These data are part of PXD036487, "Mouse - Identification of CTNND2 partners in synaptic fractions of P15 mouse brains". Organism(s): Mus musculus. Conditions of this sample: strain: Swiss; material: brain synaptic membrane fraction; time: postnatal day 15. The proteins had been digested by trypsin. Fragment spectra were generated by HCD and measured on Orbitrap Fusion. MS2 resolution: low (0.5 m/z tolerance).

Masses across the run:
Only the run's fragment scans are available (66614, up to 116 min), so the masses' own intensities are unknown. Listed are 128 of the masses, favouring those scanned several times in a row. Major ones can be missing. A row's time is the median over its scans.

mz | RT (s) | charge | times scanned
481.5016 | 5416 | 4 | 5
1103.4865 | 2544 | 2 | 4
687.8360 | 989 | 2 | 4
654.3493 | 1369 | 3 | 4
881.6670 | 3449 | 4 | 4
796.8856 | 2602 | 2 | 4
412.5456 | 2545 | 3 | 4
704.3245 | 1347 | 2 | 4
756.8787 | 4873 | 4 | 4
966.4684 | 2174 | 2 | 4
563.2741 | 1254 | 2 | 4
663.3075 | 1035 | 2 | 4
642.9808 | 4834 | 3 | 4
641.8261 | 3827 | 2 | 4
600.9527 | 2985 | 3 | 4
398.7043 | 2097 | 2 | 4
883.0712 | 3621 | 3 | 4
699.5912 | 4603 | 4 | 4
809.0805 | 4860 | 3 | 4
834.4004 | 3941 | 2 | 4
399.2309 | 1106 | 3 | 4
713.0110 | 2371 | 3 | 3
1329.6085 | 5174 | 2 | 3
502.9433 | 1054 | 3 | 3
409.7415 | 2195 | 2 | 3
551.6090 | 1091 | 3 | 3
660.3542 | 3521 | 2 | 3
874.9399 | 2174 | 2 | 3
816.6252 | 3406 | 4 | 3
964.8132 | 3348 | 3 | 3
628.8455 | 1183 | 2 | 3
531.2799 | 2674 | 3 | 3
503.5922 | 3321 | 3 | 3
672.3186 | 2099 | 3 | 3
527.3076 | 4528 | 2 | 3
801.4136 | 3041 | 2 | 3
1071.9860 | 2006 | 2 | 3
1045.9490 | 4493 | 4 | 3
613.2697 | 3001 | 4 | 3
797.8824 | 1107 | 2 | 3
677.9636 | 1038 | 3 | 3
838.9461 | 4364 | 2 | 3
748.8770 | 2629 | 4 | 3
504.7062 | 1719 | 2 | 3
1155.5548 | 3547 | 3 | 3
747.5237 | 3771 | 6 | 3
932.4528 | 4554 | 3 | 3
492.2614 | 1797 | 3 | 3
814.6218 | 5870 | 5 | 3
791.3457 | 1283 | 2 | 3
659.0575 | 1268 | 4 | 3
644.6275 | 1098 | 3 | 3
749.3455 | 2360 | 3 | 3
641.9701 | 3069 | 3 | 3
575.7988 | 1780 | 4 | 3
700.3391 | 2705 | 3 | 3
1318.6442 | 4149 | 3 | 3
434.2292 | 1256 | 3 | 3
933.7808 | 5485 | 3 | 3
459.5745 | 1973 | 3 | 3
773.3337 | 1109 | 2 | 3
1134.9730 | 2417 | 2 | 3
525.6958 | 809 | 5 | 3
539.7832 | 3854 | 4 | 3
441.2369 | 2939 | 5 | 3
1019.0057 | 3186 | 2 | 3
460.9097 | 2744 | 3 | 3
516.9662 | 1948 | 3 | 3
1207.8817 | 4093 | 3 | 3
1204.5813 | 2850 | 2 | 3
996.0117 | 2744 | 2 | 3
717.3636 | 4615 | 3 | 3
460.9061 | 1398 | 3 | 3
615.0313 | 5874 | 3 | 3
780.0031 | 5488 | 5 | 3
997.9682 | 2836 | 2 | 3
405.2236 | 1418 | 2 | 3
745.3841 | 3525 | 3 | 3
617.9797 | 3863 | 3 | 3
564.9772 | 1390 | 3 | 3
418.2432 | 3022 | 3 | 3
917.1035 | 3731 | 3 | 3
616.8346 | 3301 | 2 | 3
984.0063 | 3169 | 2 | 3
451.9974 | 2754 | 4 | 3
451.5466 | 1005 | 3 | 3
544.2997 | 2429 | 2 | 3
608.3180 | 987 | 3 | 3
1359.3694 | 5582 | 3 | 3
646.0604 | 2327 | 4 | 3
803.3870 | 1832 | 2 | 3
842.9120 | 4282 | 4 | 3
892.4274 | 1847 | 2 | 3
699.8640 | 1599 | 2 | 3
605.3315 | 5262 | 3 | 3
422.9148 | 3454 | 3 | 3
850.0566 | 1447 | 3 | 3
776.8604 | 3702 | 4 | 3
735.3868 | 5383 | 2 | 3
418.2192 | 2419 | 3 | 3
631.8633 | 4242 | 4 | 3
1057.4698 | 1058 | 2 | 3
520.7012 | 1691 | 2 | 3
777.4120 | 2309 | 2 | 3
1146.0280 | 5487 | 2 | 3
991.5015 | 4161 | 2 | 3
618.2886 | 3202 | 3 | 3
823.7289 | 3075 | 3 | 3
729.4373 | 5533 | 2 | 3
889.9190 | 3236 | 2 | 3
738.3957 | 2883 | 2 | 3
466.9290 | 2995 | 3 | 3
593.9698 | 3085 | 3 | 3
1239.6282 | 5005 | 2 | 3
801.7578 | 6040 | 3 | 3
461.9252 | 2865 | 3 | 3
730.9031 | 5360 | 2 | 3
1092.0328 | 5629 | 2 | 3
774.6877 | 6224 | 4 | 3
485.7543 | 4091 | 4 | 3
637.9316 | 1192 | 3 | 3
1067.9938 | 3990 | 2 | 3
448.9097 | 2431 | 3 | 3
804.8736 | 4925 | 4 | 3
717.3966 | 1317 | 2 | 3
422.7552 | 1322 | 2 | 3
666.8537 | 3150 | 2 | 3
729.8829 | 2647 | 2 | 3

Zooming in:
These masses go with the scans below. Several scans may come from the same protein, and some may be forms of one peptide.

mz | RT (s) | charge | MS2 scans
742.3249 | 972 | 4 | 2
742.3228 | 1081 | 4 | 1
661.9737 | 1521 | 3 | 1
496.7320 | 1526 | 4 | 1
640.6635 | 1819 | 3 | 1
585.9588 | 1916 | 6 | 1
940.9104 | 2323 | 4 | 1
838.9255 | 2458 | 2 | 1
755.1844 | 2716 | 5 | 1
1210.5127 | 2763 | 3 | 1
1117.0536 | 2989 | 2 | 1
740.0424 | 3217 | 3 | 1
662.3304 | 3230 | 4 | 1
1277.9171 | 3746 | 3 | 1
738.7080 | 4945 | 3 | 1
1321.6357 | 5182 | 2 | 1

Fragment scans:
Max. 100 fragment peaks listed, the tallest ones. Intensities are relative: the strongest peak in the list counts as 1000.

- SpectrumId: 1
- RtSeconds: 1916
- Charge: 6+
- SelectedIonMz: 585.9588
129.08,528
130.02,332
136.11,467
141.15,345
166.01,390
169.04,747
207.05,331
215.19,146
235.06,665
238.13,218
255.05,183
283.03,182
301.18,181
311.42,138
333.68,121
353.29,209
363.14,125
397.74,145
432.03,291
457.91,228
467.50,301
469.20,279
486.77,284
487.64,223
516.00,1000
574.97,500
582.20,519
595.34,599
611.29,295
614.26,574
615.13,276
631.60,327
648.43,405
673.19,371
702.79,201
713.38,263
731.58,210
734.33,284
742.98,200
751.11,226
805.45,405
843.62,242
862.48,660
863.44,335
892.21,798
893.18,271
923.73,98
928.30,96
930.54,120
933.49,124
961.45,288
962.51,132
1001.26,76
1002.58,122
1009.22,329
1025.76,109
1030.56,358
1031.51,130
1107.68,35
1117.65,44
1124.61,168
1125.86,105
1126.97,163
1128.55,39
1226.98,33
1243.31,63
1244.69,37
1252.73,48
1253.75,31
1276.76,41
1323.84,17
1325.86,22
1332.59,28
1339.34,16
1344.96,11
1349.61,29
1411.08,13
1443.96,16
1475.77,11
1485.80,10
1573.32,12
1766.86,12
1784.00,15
Match: EGGGGSPAYHLPHPHPHPPQHAQYVGPYRLEK
Estimated confidence: fairly high, 90%
Protein: Serine/threonine-protein kinase BRSK1 (Brsk1, Q5RJI5)
Assignments: y1-H2O 129.08; Imm-Y 136.11; b2-H2O 169.04; b4-H2O 283.03; b4 301.18; y7²⁺ 432.03; b8-H2O 595.34; y17³⁺ 673.19; y19³⁺ 751.11; y6 805.45; y14²⁺ 843.62; y7 862.48; y7 M+1 863.44; y15²⁺ 892.21; y8 961.45; y8 M+1 962.51; y17²⁺ 1009.22; b20²⁺ 1025.76; y9-NH3 1107.68; y9 1124.61; y19²⁺ 1125.86; y21²⁺ 1243.31; y10 1252.73; y10 M+1 1253.75; y11 1323.84

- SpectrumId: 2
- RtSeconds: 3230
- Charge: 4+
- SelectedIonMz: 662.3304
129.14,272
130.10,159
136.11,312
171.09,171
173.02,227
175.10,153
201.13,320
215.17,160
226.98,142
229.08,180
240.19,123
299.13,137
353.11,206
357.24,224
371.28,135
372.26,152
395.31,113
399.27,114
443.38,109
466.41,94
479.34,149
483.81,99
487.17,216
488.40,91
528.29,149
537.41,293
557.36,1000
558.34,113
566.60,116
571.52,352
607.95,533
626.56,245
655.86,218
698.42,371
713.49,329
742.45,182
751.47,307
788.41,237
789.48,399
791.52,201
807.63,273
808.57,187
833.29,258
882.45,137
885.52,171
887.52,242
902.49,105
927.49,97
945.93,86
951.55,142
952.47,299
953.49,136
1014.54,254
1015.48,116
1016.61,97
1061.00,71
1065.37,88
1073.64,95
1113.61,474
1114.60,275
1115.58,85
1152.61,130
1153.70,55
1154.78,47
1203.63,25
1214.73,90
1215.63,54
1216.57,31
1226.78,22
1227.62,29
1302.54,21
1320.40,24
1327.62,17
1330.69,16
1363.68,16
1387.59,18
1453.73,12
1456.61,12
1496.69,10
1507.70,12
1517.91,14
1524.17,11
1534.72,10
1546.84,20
Match: KMQVPTAEEMSSLTPESSPELAKR
Estimated confidence: high, 99%
Protein: Serine/threonine-protein kinase BRSK1 (Brsk1, Q5RJI5)
Assignments: y1 175.10; y3-NH3 or y6²⁺ 357.24; b3-NH3 371.28; b8²⁺ or y12³⁺ 443.38; b4 or y4 487.17; y10²⁺ 557.36; y11²⁺ 607.95; y6 713.49; y14-H2O²⁺ 742.45; y14²⁺ 751.47; b8 885.52; y8 887.52; y17²⁺ 945.93; b9 1014.54; b9 M+1 1015.48; y10 1113.61; y10 M+1 1114.60; y11 1214.73; b23-H2O²⁺ 1227.62; b12-NH3 1302.54

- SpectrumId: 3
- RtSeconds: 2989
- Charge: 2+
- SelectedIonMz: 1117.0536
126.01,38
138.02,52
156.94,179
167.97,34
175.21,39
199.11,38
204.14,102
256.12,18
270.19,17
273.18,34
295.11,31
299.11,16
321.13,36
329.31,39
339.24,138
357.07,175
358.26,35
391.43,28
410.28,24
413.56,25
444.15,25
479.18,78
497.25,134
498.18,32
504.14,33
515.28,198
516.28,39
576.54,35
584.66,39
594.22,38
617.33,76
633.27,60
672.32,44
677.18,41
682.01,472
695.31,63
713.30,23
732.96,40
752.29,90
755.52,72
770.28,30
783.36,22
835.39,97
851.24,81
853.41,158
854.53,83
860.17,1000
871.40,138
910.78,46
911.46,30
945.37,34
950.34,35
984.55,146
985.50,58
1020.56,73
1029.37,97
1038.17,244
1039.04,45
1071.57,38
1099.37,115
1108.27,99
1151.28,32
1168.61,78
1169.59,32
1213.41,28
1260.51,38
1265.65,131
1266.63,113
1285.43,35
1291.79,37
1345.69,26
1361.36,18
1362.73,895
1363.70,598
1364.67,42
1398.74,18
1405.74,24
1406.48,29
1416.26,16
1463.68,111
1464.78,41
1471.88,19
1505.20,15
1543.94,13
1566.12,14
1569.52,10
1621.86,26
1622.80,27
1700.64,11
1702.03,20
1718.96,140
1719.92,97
Match: ASPTGTPGTTPPPSPGGGVGGAAWR
Estimated confidence: high, 99%
Protein: Serine/threonine-protein kinase BRSK1 (Brsk1, Q5RJI5)
Assignments: y1 175.21; b3 256.12; a4 329.31; b4-H2O 339.24; b4 357.07; b4 M+1 358.26; b6-H2O 497.25; b6-H2O M+1 498.18; b6 515.28; b6 M+1 516.28; b7-H2O 594.22; y6 617.33; y14²⁺ 633.27; y15²⁺ 682.01; b9-H2O 752.29; b9 770.28; y19-H2O²⁺ 851.24; b10-H2O 853.41; b10-H2O M+1 854.53; y19²⁺ 860.17; b10 871.40; b11-H2O 950.34; y11 984.55; y11 M+1 985.50; y23²⁺ 1038.17; y12 1071.57; precursor-H2O²⁺ 1108.27; y13 1168.61; y13 M+1 1169.59; y14 1265.65; y14 M+1 1266.63; y15-NH3 1345.69; y15 1362.73; y15 M+1 1363.70; y16 1463.68; y16 M+1 1464.78; y18 1621.86; y18 M+1 1622.80; y19 1718.96; y19 M+1 1719.92

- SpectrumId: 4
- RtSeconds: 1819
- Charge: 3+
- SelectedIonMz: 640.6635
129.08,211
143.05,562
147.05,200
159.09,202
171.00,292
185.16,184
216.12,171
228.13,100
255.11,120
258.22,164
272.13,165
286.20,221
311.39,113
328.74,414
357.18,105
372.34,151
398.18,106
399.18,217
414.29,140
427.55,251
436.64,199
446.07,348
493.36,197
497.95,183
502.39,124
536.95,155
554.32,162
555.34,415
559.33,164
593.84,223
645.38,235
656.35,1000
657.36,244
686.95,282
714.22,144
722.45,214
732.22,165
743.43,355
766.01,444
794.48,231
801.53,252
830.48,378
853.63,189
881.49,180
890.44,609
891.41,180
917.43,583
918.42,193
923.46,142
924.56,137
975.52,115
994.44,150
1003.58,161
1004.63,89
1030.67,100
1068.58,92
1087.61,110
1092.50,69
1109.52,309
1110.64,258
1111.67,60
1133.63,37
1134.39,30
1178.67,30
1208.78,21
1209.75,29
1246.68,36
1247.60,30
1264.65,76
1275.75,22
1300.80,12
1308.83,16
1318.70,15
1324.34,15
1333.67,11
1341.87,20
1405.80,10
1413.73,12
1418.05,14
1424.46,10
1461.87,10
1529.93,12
Match: SRSVSGASTGLSSSPLSSPR
Estimated confidence: high, 99%
Protein: Serine/threonine-protein kinase BRSK1 (Brsk1, Q5RJI5)
Assignments: a2 216.12; y2-NH3 255.11; y2 272.13; y6²⁺ 328.74; y7²⁺ 372.34; b10²⁺ or y4 446.07; b11-H2O²⁺ 493.36; b11²⁺ 502.39; b12-H2O²⁺ 536.95; y5 559.33; b7 645.38; y6 656.35; y6 M+1 657.36; b8 732.22; y7 743.43; y8 830.48; b10 890.44; b10 M+1 891.41; y9 917.43; y9 M+1 918.42; b11 1003.58; b11 M+1 1004.63; y10 1030.67; y11 1087.61; b14-H2O 1246.68; b14 1264.65; y13 1275.75

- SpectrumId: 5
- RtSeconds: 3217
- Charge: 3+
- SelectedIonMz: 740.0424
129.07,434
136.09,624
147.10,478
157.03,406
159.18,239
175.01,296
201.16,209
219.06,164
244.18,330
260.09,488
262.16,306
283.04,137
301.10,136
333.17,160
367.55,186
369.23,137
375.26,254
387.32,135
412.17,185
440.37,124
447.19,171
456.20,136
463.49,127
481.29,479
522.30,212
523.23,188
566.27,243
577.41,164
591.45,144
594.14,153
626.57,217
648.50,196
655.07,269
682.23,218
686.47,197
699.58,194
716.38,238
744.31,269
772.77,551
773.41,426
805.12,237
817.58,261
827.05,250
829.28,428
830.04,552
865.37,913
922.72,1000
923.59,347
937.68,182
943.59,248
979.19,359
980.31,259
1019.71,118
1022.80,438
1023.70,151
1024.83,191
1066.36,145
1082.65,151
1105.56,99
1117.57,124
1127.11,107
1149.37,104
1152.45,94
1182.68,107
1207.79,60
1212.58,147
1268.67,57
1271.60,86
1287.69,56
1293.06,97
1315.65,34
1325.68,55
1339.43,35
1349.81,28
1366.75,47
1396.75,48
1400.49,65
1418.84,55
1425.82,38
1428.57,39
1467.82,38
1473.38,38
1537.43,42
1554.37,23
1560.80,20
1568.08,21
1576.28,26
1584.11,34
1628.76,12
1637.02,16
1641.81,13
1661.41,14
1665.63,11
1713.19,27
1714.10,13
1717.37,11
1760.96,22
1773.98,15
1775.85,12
Match: SSSLDALGPARKEEEAPFWK
Estimated confidence: high, 99%
Protein: Uncharacterized protein C1orf198 homolog (Q8C3W1)
Assignments: y1-H2O 129.07; y1 147.10; b2-H2O 157.03; Imm-W 159.18; b2 175.01; b3-H2O 244.18; b3 262.16; y2 333.17; b4 375.26; b14³⁺ 481.29; y4 577.41; y5 648.50; y18³⁺ 682.23; y12²⁺ 744.31; y13²⁺ 772.77; y14²⁺ 829.28; y15²⁺ 865.37; y16²⁺ 922.72; b18²⁺ 943.59; y17²⁺ 979.19; y18²⁺ 1022.80; y19²⁺ 1066.36; b16 1641.81

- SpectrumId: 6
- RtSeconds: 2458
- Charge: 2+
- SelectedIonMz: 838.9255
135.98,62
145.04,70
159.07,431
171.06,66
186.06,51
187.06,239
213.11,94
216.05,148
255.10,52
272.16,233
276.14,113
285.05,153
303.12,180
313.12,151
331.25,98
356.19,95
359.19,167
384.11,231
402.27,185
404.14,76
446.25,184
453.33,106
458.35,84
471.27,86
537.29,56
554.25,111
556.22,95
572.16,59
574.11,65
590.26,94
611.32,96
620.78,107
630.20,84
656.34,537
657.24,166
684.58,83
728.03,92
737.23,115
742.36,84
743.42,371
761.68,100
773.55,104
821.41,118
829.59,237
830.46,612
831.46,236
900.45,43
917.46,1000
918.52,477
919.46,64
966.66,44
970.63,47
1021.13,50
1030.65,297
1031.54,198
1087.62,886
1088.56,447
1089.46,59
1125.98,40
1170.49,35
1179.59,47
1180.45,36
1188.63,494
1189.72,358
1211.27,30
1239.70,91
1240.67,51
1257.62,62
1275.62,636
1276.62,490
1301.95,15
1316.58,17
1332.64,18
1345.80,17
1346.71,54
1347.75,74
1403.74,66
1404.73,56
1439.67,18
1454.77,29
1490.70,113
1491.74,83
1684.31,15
Against scan 4, the neutral mass is about 243.13 Da lighter. Recurring here: that scan's y2, y6, y7, y9, y10, y11 and y13. Shifted by that mass: that scan's b7 to 402.27 (b5 here).
Match: SVSGASTGLSSSPLSSPR
Estimated confidence: high, 99%
Protein: Serine/threonine-protein kinase BRSK1 (Brsk1, Q5RJI5)
Assignments: a2 159.07; b2 187.06; y2-NH3 255.10; y2 272.16; a4 303.12; b4-H2O 313.12; b4 331.25; y3 359.19; b5-H2O 384.11; b5 402.27; y4 446.25; b6-H2O 471.27; b7-H2O 572.16; b7 590.26; y6 656.34; y6 M+1 657.24; b9-H2O 742.36; y7 743.42; y9-NH3 900.45; y9 917.46; y9 M+1 918.52; y10 1030.65; y10 M+1 1031.54; y11 1087.62; y11 M+1 1088.56; y12-H2O 1170.49; y12 1188.63; y12 M+1 1189.72; y13-H2O 1257.62; y13 1275.62; y13 M+1 1276.62; y14 1346.71; y15 1403.74; y15 M+1 1404.73; y16 1490.70; y16 M+1 1491.74

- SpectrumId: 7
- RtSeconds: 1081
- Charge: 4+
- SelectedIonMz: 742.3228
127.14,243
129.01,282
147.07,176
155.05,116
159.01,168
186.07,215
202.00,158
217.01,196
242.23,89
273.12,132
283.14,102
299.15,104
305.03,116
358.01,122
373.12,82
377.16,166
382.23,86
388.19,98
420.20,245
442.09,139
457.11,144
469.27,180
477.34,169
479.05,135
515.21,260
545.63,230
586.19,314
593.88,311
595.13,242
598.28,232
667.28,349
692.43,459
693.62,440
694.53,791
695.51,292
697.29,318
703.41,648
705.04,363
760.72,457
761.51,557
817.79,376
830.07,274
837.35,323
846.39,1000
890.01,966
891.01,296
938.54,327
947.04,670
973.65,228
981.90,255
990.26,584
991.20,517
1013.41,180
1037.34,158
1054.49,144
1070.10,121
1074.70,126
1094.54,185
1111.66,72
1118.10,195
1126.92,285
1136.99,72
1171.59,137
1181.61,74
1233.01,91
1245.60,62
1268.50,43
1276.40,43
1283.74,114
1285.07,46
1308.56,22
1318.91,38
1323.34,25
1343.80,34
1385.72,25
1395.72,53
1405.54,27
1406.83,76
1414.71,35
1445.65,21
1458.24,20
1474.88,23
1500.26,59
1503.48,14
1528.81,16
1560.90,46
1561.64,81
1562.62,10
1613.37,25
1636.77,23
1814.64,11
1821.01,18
Match: GPSGTDTVSGQSNSGNN[Deamidated]GNNGKDREDSWK
Estimated confidence: medium, 75%
Competing matches: GPSGTDTVSGQSNSGNNGNN[Deamidated]GKDREDSWK [very low, 10%]; GPSGTDTVSGQSNSGN[Deamidated]NGNNGKDREDSWK [very low, 5%]
The site of the modification is ambiguous.
Protein: Trinucleotide repeat-containing gene 6B protein (Tnrc6b, Q8BKI2)
Assignments, assuming the first: a2 127.14; y1-H2O 129.01; y1 147.07; b2 155.05; Imm-W 159.01; b3 242.23; b4 299.15; b5-H2O 382.23; y3 420.20; b6 515.21; y14³⁺ 545.63; y16³⁺ 593.88; b7-H2O 598.28; b15²⁺ 667.28; b8-H2O 697.29; y19³⁺ or y12²⁺ 703.41; y13²⁺ 760.72; y14²⁺ 817.79; y15²⁺ 846.39; y16²⁺ 890.01; y17²⁺ 947.04; y18²⁺ 990.26; y19²⁺ 1054.49; y21²⁺ 1126.92; b13-NH3 1171.59; b27-H2O²⁺ 1308.56; y12 1405.54; y27²⁺ 1406.83; b17 1561.64; b17 M+1 1562.62

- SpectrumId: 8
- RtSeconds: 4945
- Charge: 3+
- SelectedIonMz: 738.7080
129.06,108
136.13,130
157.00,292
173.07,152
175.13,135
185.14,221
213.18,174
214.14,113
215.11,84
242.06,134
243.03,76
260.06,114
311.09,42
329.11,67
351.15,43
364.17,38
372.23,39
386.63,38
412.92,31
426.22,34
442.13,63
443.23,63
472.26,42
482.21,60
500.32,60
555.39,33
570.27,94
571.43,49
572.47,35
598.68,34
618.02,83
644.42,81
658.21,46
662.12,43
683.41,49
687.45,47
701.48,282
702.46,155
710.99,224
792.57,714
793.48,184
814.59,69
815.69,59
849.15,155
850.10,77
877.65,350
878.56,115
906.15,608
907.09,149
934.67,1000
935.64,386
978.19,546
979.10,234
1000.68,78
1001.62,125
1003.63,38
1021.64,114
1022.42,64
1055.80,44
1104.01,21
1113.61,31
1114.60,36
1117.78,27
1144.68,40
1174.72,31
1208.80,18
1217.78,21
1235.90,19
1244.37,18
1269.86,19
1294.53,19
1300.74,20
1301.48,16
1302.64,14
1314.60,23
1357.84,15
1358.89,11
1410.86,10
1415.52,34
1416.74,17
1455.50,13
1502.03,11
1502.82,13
Match: DGSSGGGIYSVTFTLISGPSRR
Estimated confidence: high, 99%
Protein: Serine/threonine-protein kinase BRSK1 (Brsk1, Q5RJI5)
Assignments: Imm-Y 136.13; b2 173.07; y1 175.13; b3-H2O 242.06; b3 260.06; b4-H2O 329.11; b7-H2O 500.32; y5-NH3 555.39; y11²⁺ 618.02; y13²⁺ 710.99; y14²⁺ 792.57; y15²⁺ 849.15; y16²⁺ 877.65; y17²⁺ 906.15; y18²⁺ 934.67; y19²⁺ 978.19; y20²⁺ 1021.64

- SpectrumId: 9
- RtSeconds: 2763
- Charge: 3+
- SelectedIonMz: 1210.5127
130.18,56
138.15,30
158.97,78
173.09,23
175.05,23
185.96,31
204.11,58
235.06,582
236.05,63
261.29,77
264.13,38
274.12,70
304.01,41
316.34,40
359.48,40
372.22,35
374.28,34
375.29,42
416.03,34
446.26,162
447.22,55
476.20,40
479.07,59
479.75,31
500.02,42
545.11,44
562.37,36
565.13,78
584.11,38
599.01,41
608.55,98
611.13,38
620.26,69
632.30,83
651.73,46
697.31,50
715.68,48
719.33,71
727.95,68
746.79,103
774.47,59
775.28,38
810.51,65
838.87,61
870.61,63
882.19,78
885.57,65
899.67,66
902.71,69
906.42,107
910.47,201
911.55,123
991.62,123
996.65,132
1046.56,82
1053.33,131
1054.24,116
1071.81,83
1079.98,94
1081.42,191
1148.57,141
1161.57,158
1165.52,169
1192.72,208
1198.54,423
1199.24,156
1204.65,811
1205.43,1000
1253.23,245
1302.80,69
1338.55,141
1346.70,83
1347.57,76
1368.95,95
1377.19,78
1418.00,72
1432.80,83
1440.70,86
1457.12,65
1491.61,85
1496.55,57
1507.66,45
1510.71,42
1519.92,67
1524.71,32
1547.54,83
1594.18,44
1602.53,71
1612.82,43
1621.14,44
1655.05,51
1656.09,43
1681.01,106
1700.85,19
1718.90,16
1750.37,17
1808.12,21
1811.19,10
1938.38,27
Match: HPSWEEEDDGGVWNTAGSQGSTSSHNSASWGQGGK
Estimated confidence: high, 99%
Protein: Trinucleotide repeat-containing gene 6B protein (Tnrc6b, Q8BKI2)
Assignments: y1-NH3 130.18; Imm-W 158.97; y2 204.11; b2 235.06; y3 261.29; y4-NH3 372.22; y5 446.26; y5 M+1 447.22; y12²⁺ 608.55; y6 632.30; y7 719.33; y16²⁺ 774.47; b15²⁺ 870.61; y18²⁺ 882.19; y19²⁺ 910.47; y10 991.62; y21²⁺ 996.65; y22²⁺ 1053.33; b31³⁺ 1081.42; y12-NH3 1198.54; b23-H2O²⁺ 1199.24; precursor-H2O³⁺ 1204.65; y26²⁺ 1253.23; y13 1302.80; b12 1338.55; b26²⁺ 1377.19; y29²⁺ 1432.80; b13 1524.71; y16 1547.54; b31²⁺ 1621.14; y32²⁺ 1655.05

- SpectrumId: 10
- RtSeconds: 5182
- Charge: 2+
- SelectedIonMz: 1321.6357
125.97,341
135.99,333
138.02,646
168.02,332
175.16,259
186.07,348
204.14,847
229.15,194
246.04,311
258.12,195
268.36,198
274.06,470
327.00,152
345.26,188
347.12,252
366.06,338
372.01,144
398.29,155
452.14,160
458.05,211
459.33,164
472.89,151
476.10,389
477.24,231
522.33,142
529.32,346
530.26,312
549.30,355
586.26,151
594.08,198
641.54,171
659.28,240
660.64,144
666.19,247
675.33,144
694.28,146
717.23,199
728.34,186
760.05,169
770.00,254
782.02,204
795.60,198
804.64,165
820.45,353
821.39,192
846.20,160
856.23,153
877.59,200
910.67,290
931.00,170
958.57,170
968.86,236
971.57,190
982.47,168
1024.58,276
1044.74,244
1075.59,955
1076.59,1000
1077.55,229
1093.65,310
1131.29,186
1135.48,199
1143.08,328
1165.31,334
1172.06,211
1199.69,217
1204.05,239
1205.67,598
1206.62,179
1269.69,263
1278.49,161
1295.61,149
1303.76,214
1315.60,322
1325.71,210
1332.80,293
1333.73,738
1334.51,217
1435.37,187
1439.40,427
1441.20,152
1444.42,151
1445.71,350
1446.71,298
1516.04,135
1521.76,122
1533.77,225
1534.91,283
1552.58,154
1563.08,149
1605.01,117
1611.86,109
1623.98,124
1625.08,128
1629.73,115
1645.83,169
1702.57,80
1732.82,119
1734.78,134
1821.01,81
Match: SQMEFSISSLSIQEPSAATVTSDAR
Estimated confidence: high, 99%
Protein: Uncharacterized protein C1orf198 homolog (Q8C3W1)
Assignments: y1 175.16; y2-NH3 229.15; y2 246.04; b3 347.12; b4 476.10; y5 549.30; y8 820.45; y8 M+1 821.39; y18²⁺ 910.67; y11 1075.59; y13-NH3 1315.60; y14 1445.71; y14 M+1 1446.71; y16 1645.83; y17 1732.82; b16-NH3 1734.78

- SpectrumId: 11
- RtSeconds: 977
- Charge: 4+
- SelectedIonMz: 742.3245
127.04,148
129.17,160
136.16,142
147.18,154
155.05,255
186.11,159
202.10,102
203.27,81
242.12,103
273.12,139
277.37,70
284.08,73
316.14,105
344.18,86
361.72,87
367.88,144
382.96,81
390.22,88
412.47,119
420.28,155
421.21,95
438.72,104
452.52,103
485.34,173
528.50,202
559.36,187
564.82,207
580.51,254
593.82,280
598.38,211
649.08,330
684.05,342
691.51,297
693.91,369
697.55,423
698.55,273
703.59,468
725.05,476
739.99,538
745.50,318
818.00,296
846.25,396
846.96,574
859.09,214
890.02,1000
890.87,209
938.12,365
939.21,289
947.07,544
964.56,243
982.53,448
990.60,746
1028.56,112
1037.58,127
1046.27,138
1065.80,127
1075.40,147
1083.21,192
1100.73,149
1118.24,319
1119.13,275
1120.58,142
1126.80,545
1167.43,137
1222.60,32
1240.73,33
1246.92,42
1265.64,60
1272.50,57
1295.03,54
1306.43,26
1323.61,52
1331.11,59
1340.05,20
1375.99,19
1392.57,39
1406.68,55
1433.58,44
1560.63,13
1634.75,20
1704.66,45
Match: GPSGTDTVSGQSNSGNNGNN[Deamidated]GKDREDSWK
Estimated confidence: low, 60%
Competing matches: GPSGTDTVSGQSNSGNN[Deamidated]GNNGKDREDSWK [very low, 20%]; GPSGTDTVSGQSNSGNNGN[Deamidated]NGKDREDSWK [very low, 10%]; GPSGTDTVSGQSNSGN[Deamidated]NGNNGKDREDSWK [very low, 5%]
The site of the modification is ambiguous.
Protein: Trinucleotide repeat-containing gene 6B protein (Tnrc6b, Q8BKI2)
Assignments, assuming the first: a2 127.04; y1-H2O 129.17; y1 147.18; b2 155.05; b3 242.12; y2-NH3 316.14; y3 420.28; y15³⁺ 564.82; y16³⁺ 593.82; b7-H2O 598.38; y19³⁺ 703.59; y14²⁺ 818.00; y15²⁺ 846.25; y16²⁺ 890.02; y27³⁺ or y17-H2O²⁺ 938.12; y17²⁺ 947.07; y18²⁺ 990.60; y20²⁺ 1083.21; y9 1120.58; y21²⁺ 1126.80; b17 1560.63; y14 1634.75

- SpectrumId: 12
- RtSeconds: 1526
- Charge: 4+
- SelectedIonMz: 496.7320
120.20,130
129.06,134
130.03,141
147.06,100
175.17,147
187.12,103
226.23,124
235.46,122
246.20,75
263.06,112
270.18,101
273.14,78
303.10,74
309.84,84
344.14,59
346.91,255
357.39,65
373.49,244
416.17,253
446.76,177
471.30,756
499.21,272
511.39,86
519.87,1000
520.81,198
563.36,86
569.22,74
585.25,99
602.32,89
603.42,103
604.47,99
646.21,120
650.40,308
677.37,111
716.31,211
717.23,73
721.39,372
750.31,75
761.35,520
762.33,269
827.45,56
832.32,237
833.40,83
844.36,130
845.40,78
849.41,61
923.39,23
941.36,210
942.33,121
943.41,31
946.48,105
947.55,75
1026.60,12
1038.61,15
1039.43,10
Match: AREAAFDANPPQMDSHAR
Estimated confidence: high, 99%
Protein: EP300 interacting inhibitor of differentiation 2B (Eid2b, E9Q2Y0)
Assignments: Imm-F 120.20; y1 175.17; y2 246.20; y9³⁺ 346.91; y8²⁺ 471.30; b5 499.21; y9²⁺ 519.87; y5 585.25; y11-H2O²⁺ 603.42; b6 646.21; y6 716.31; y6 M+1 717.23; b7 761.35; b7 M+1 762.33; y7-NH3 827.45; b8 832.32; b8 M+1 833.40; y7 844.36; y7 M+1 845.40; y8-H2O 923.39; y8 941.36; y8 M+1 942.33; b9 946.48; b9 M+1 947.55

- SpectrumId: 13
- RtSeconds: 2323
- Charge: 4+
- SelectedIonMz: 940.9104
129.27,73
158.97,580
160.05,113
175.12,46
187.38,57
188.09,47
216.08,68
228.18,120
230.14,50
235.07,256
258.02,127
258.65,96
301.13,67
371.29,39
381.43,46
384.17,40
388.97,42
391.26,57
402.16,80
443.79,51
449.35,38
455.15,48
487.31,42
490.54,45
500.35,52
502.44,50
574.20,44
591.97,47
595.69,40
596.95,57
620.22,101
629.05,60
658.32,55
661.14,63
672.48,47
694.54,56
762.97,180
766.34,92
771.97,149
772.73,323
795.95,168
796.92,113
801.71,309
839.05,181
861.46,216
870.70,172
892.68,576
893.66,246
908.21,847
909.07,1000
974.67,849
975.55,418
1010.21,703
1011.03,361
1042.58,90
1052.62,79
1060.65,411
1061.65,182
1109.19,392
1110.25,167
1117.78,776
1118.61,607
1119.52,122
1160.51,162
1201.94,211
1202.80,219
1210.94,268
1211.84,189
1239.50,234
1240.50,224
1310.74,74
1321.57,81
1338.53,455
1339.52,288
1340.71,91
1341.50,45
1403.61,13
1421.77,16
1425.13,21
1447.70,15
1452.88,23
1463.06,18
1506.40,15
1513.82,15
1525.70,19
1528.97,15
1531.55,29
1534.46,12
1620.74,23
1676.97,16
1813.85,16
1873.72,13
Match: HPSWEEEDDGGVWNTAGSQGSTSSHNSASWGQGGKK picked at isotope +3
Estimated confidence: fairly high, 85%
Competing matches: anything else [very low, 15%]
Protein: Trinucleotide repeat-containing gene 6B protein (Tnrc6b, Q8BKI2)
Assignments: Imm-W 158.97; b2 235.07; y2-NH3 258.02; y4-H2O 371.29; y5-NH3 500.35; y6 574.20; b10²⁺ 591.97; y12²⁺ 629.05; y13²⁺ 672.48; b13²⁺ 762.97; b6 766.34; b15-H2O²⁺ 861.46; b15²⁺ 870.70; y20²⁺ 974.67; y21²⁺ or b8 1010.21; y22²⁺ 1060.65; y23²⁺ 1117.78; y24²⁺ 1210.94; b11 1239.50; b11 M+1 1240.50; b12 1338.53; b12 M+1 1339.52; y15 1531.55; b14-H2O 1620.74

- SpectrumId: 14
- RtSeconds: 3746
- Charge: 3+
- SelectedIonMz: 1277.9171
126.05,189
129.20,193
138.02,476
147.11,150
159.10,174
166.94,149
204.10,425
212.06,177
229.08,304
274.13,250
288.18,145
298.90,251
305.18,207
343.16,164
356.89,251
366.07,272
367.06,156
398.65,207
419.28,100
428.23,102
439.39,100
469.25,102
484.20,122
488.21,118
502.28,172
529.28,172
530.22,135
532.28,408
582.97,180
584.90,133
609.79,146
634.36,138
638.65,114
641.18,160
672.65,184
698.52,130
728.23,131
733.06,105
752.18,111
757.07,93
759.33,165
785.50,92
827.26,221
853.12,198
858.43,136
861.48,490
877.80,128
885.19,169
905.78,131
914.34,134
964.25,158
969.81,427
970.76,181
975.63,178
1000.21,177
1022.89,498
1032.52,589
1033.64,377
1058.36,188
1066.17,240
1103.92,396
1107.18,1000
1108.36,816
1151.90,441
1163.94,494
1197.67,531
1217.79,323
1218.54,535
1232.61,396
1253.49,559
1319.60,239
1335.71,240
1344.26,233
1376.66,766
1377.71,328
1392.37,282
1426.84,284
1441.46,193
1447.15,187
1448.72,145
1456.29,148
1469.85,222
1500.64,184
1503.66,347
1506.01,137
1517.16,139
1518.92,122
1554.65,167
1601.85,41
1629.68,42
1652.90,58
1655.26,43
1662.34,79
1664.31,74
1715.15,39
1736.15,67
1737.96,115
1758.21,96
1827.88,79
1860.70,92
Match: NNNWESSANKPVSGWGEGGQNEIGTWGNGGNTNLASK
Estimated confidence: fairly high, 90%
Protein: Trinucleotide repeat-containing gene 6B protein (Tnrc6b, Q8BKI2)
Assignments: y1-H2O 129.20; y1 147.11; Imm-W 159.10; b2-NH3 212.06; b2 229.08; y3-NH3 288.18; y3 305.18; b3 343.16; y10²⁺ 488.21; b4 529.28; y5 532.28; y12²⁺ 609.79; b5-NH3 641.18; b6-NH3 728.23; y9 861.48; y11 1032.52; y11 M+1 1033.64; y34³⁺ 1163.94; y12 1218.54; y13 1319.60; y27²⁺ 1344.26; y14 1376.66; y14 M+1 1377.71; y29-H2O²⁺ 1456.29; y30²⁺ 1500.64; y16-NH3 1601.85; y34-H2O²⁺ 1736.15

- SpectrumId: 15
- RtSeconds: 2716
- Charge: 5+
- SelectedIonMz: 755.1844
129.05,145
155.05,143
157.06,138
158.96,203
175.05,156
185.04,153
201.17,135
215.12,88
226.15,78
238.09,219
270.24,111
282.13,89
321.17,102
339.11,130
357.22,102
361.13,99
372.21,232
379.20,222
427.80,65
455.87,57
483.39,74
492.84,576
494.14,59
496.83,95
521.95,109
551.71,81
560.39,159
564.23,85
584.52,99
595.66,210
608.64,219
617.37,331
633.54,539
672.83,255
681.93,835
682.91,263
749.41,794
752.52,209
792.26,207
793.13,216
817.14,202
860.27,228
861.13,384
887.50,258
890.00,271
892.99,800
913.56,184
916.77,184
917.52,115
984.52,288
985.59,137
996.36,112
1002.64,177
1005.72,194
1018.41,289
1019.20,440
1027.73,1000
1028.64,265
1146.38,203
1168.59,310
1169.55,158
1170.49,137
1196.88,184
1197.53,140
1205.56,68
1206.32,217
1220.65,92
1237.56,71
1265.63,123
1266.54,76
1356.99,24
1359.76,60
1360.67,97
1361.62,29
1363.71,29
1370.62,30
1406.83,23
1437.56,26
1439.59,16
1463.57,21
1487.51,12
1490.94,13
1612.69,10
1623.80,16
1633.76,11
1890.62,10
Match: unassigned

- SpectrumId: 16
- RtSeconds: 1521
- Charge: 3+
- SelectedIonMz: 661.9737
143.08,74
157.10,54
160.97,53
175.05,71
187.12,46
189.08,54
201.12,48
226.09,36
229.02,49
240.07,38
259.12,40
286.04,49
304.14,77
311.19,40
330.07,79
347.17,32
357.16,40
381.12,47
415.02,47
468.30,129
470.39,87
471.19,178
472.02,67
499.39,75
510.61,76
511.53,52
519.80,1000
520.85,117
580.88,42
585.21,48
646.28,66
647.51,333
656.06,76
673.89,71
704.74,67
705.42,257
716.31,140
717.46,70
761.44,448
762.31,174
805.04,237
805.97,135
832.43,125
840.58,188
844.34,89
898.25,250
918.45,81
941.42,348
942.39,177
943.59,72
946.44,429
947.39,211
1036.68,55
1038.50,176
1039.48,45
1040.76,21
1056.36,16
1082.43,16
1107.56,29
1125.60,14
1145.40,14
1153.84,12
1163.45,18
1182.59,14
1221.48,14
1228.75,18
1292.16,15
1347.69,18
Same neutral mass as scan 12, in a different charge state and at about the same time. Recurring here: scan 12's b8, b9, y1, y5, y6, y7, y8 and y9²⁺.
Match: AREAAFDANPPQMDSHAR
Estimated confidence: high, 98%
Protein: EP300 interacting inhibitor of differentiation 2B (Eid2b, E9Q2Y0)
Assignments: y1-H2O 157.10; y1 175.05; b3 357.16; b7²⁺ 381.12; y4 470.39; y8²⁺ or a5 471.19; b5 499.39; y9²⁺ 519.80; y5 585.21; b6 646.28; precursor-H2O³⁺ 656.06; y6 716.31; y6 M+1 717.46; b7 761.44; b7 M+1 762.31; b8 832.43; y7 844.34; a9 918.45; y8 941.42; y8 M+1 942.39; b9 946.44; b9 M+1 947.39; y9 1038.50; y9 M+1 1039.48

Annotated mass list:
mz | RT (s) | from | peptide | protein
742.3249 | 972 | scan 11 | GPSGTDTVSGQSNSGNNGNN[Deamidated]GKDREDSWK (site uncertain) | Tnrc6b
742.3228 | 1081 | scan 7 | GPSGTDTVSGQSNSGNN[Deamidated]GNNGKDREDSWK (site uncertain) | Tnrc6b
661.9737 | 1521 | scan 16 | AREAAFDANPPQMDSHAR | Eid2b
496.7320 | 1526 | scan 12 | AREAAFDANPPQMDSHAR | Eid2b
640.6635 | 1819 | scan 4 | SRSVSGASTGLSSSPLSSPR | Brsk1
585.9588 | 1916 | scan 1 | EGGGGSPAYHLPHPHPHPPQHAQYVGPYRLEK | Brsk1
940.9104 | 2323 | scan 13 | HPSWEEEDDGGVWNTAGSQGSTSSHNSASWGQGGKK picked at isotope +3 | Tnrc6b
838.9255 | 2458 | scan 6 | SVSGASTGLSSSPLSSPR | Brsk1
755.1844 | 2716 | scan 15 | unknown | -
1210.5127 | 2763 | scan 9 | HPSWEEEDDGGVWNTAGSQGSTSSHNSASWGQGGK | Tnrc6b
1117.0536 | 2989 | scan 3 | ASPTGTPGTTPPPSPGGGVGGAAWR | Brsk1
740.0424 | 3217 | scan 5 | SSSLDALGPARKEEEAPFWK | Uncharacterized protein C1orf198 homolog (Q8C3W1)
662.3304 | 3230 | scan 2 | KMQVPTAEEMSSLTPESSPELAKR | Brsk1
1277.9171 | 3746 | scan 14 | NNNWESSANKPVSGWGEGGQNEIGTWGNGGNTNLASK | Tnrc6b
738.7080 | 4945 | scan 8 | DGSSGGGIYSVTFTLISGPSRR | Brsk1
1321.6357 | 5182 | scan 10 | SQMEFSISSLSIQEPSAATVTSDAR | Uncharacterized protein C1orf198 homolog (Q8C3W1)

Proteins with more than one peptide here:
- Scans 1, 2, 3, 4, 6 and 8: 6 peptides of Serine/threonine-protein kinase BRSK1 (Brsk1, Q5RJI5). These scans cover residues 7-38, 430-449, 526-550, 570-593 and 680-701 of its 778 residues.
- Scans 5 and 10: 2 peptides of Uncharacterized protein C1orf198 homolog (Q8C3W1). These scans cover residues 130-154 and 174-193 of its 322 residues.
- Scans 7, 9, 11, 13 and 14: 4 peptides of Trinucleotide repeat-containing gene 6B protein (Tnrc6b, Q8BKI2). These scans cover residues 467-495, 795-831 and 1043-1078 of its 1810 residues.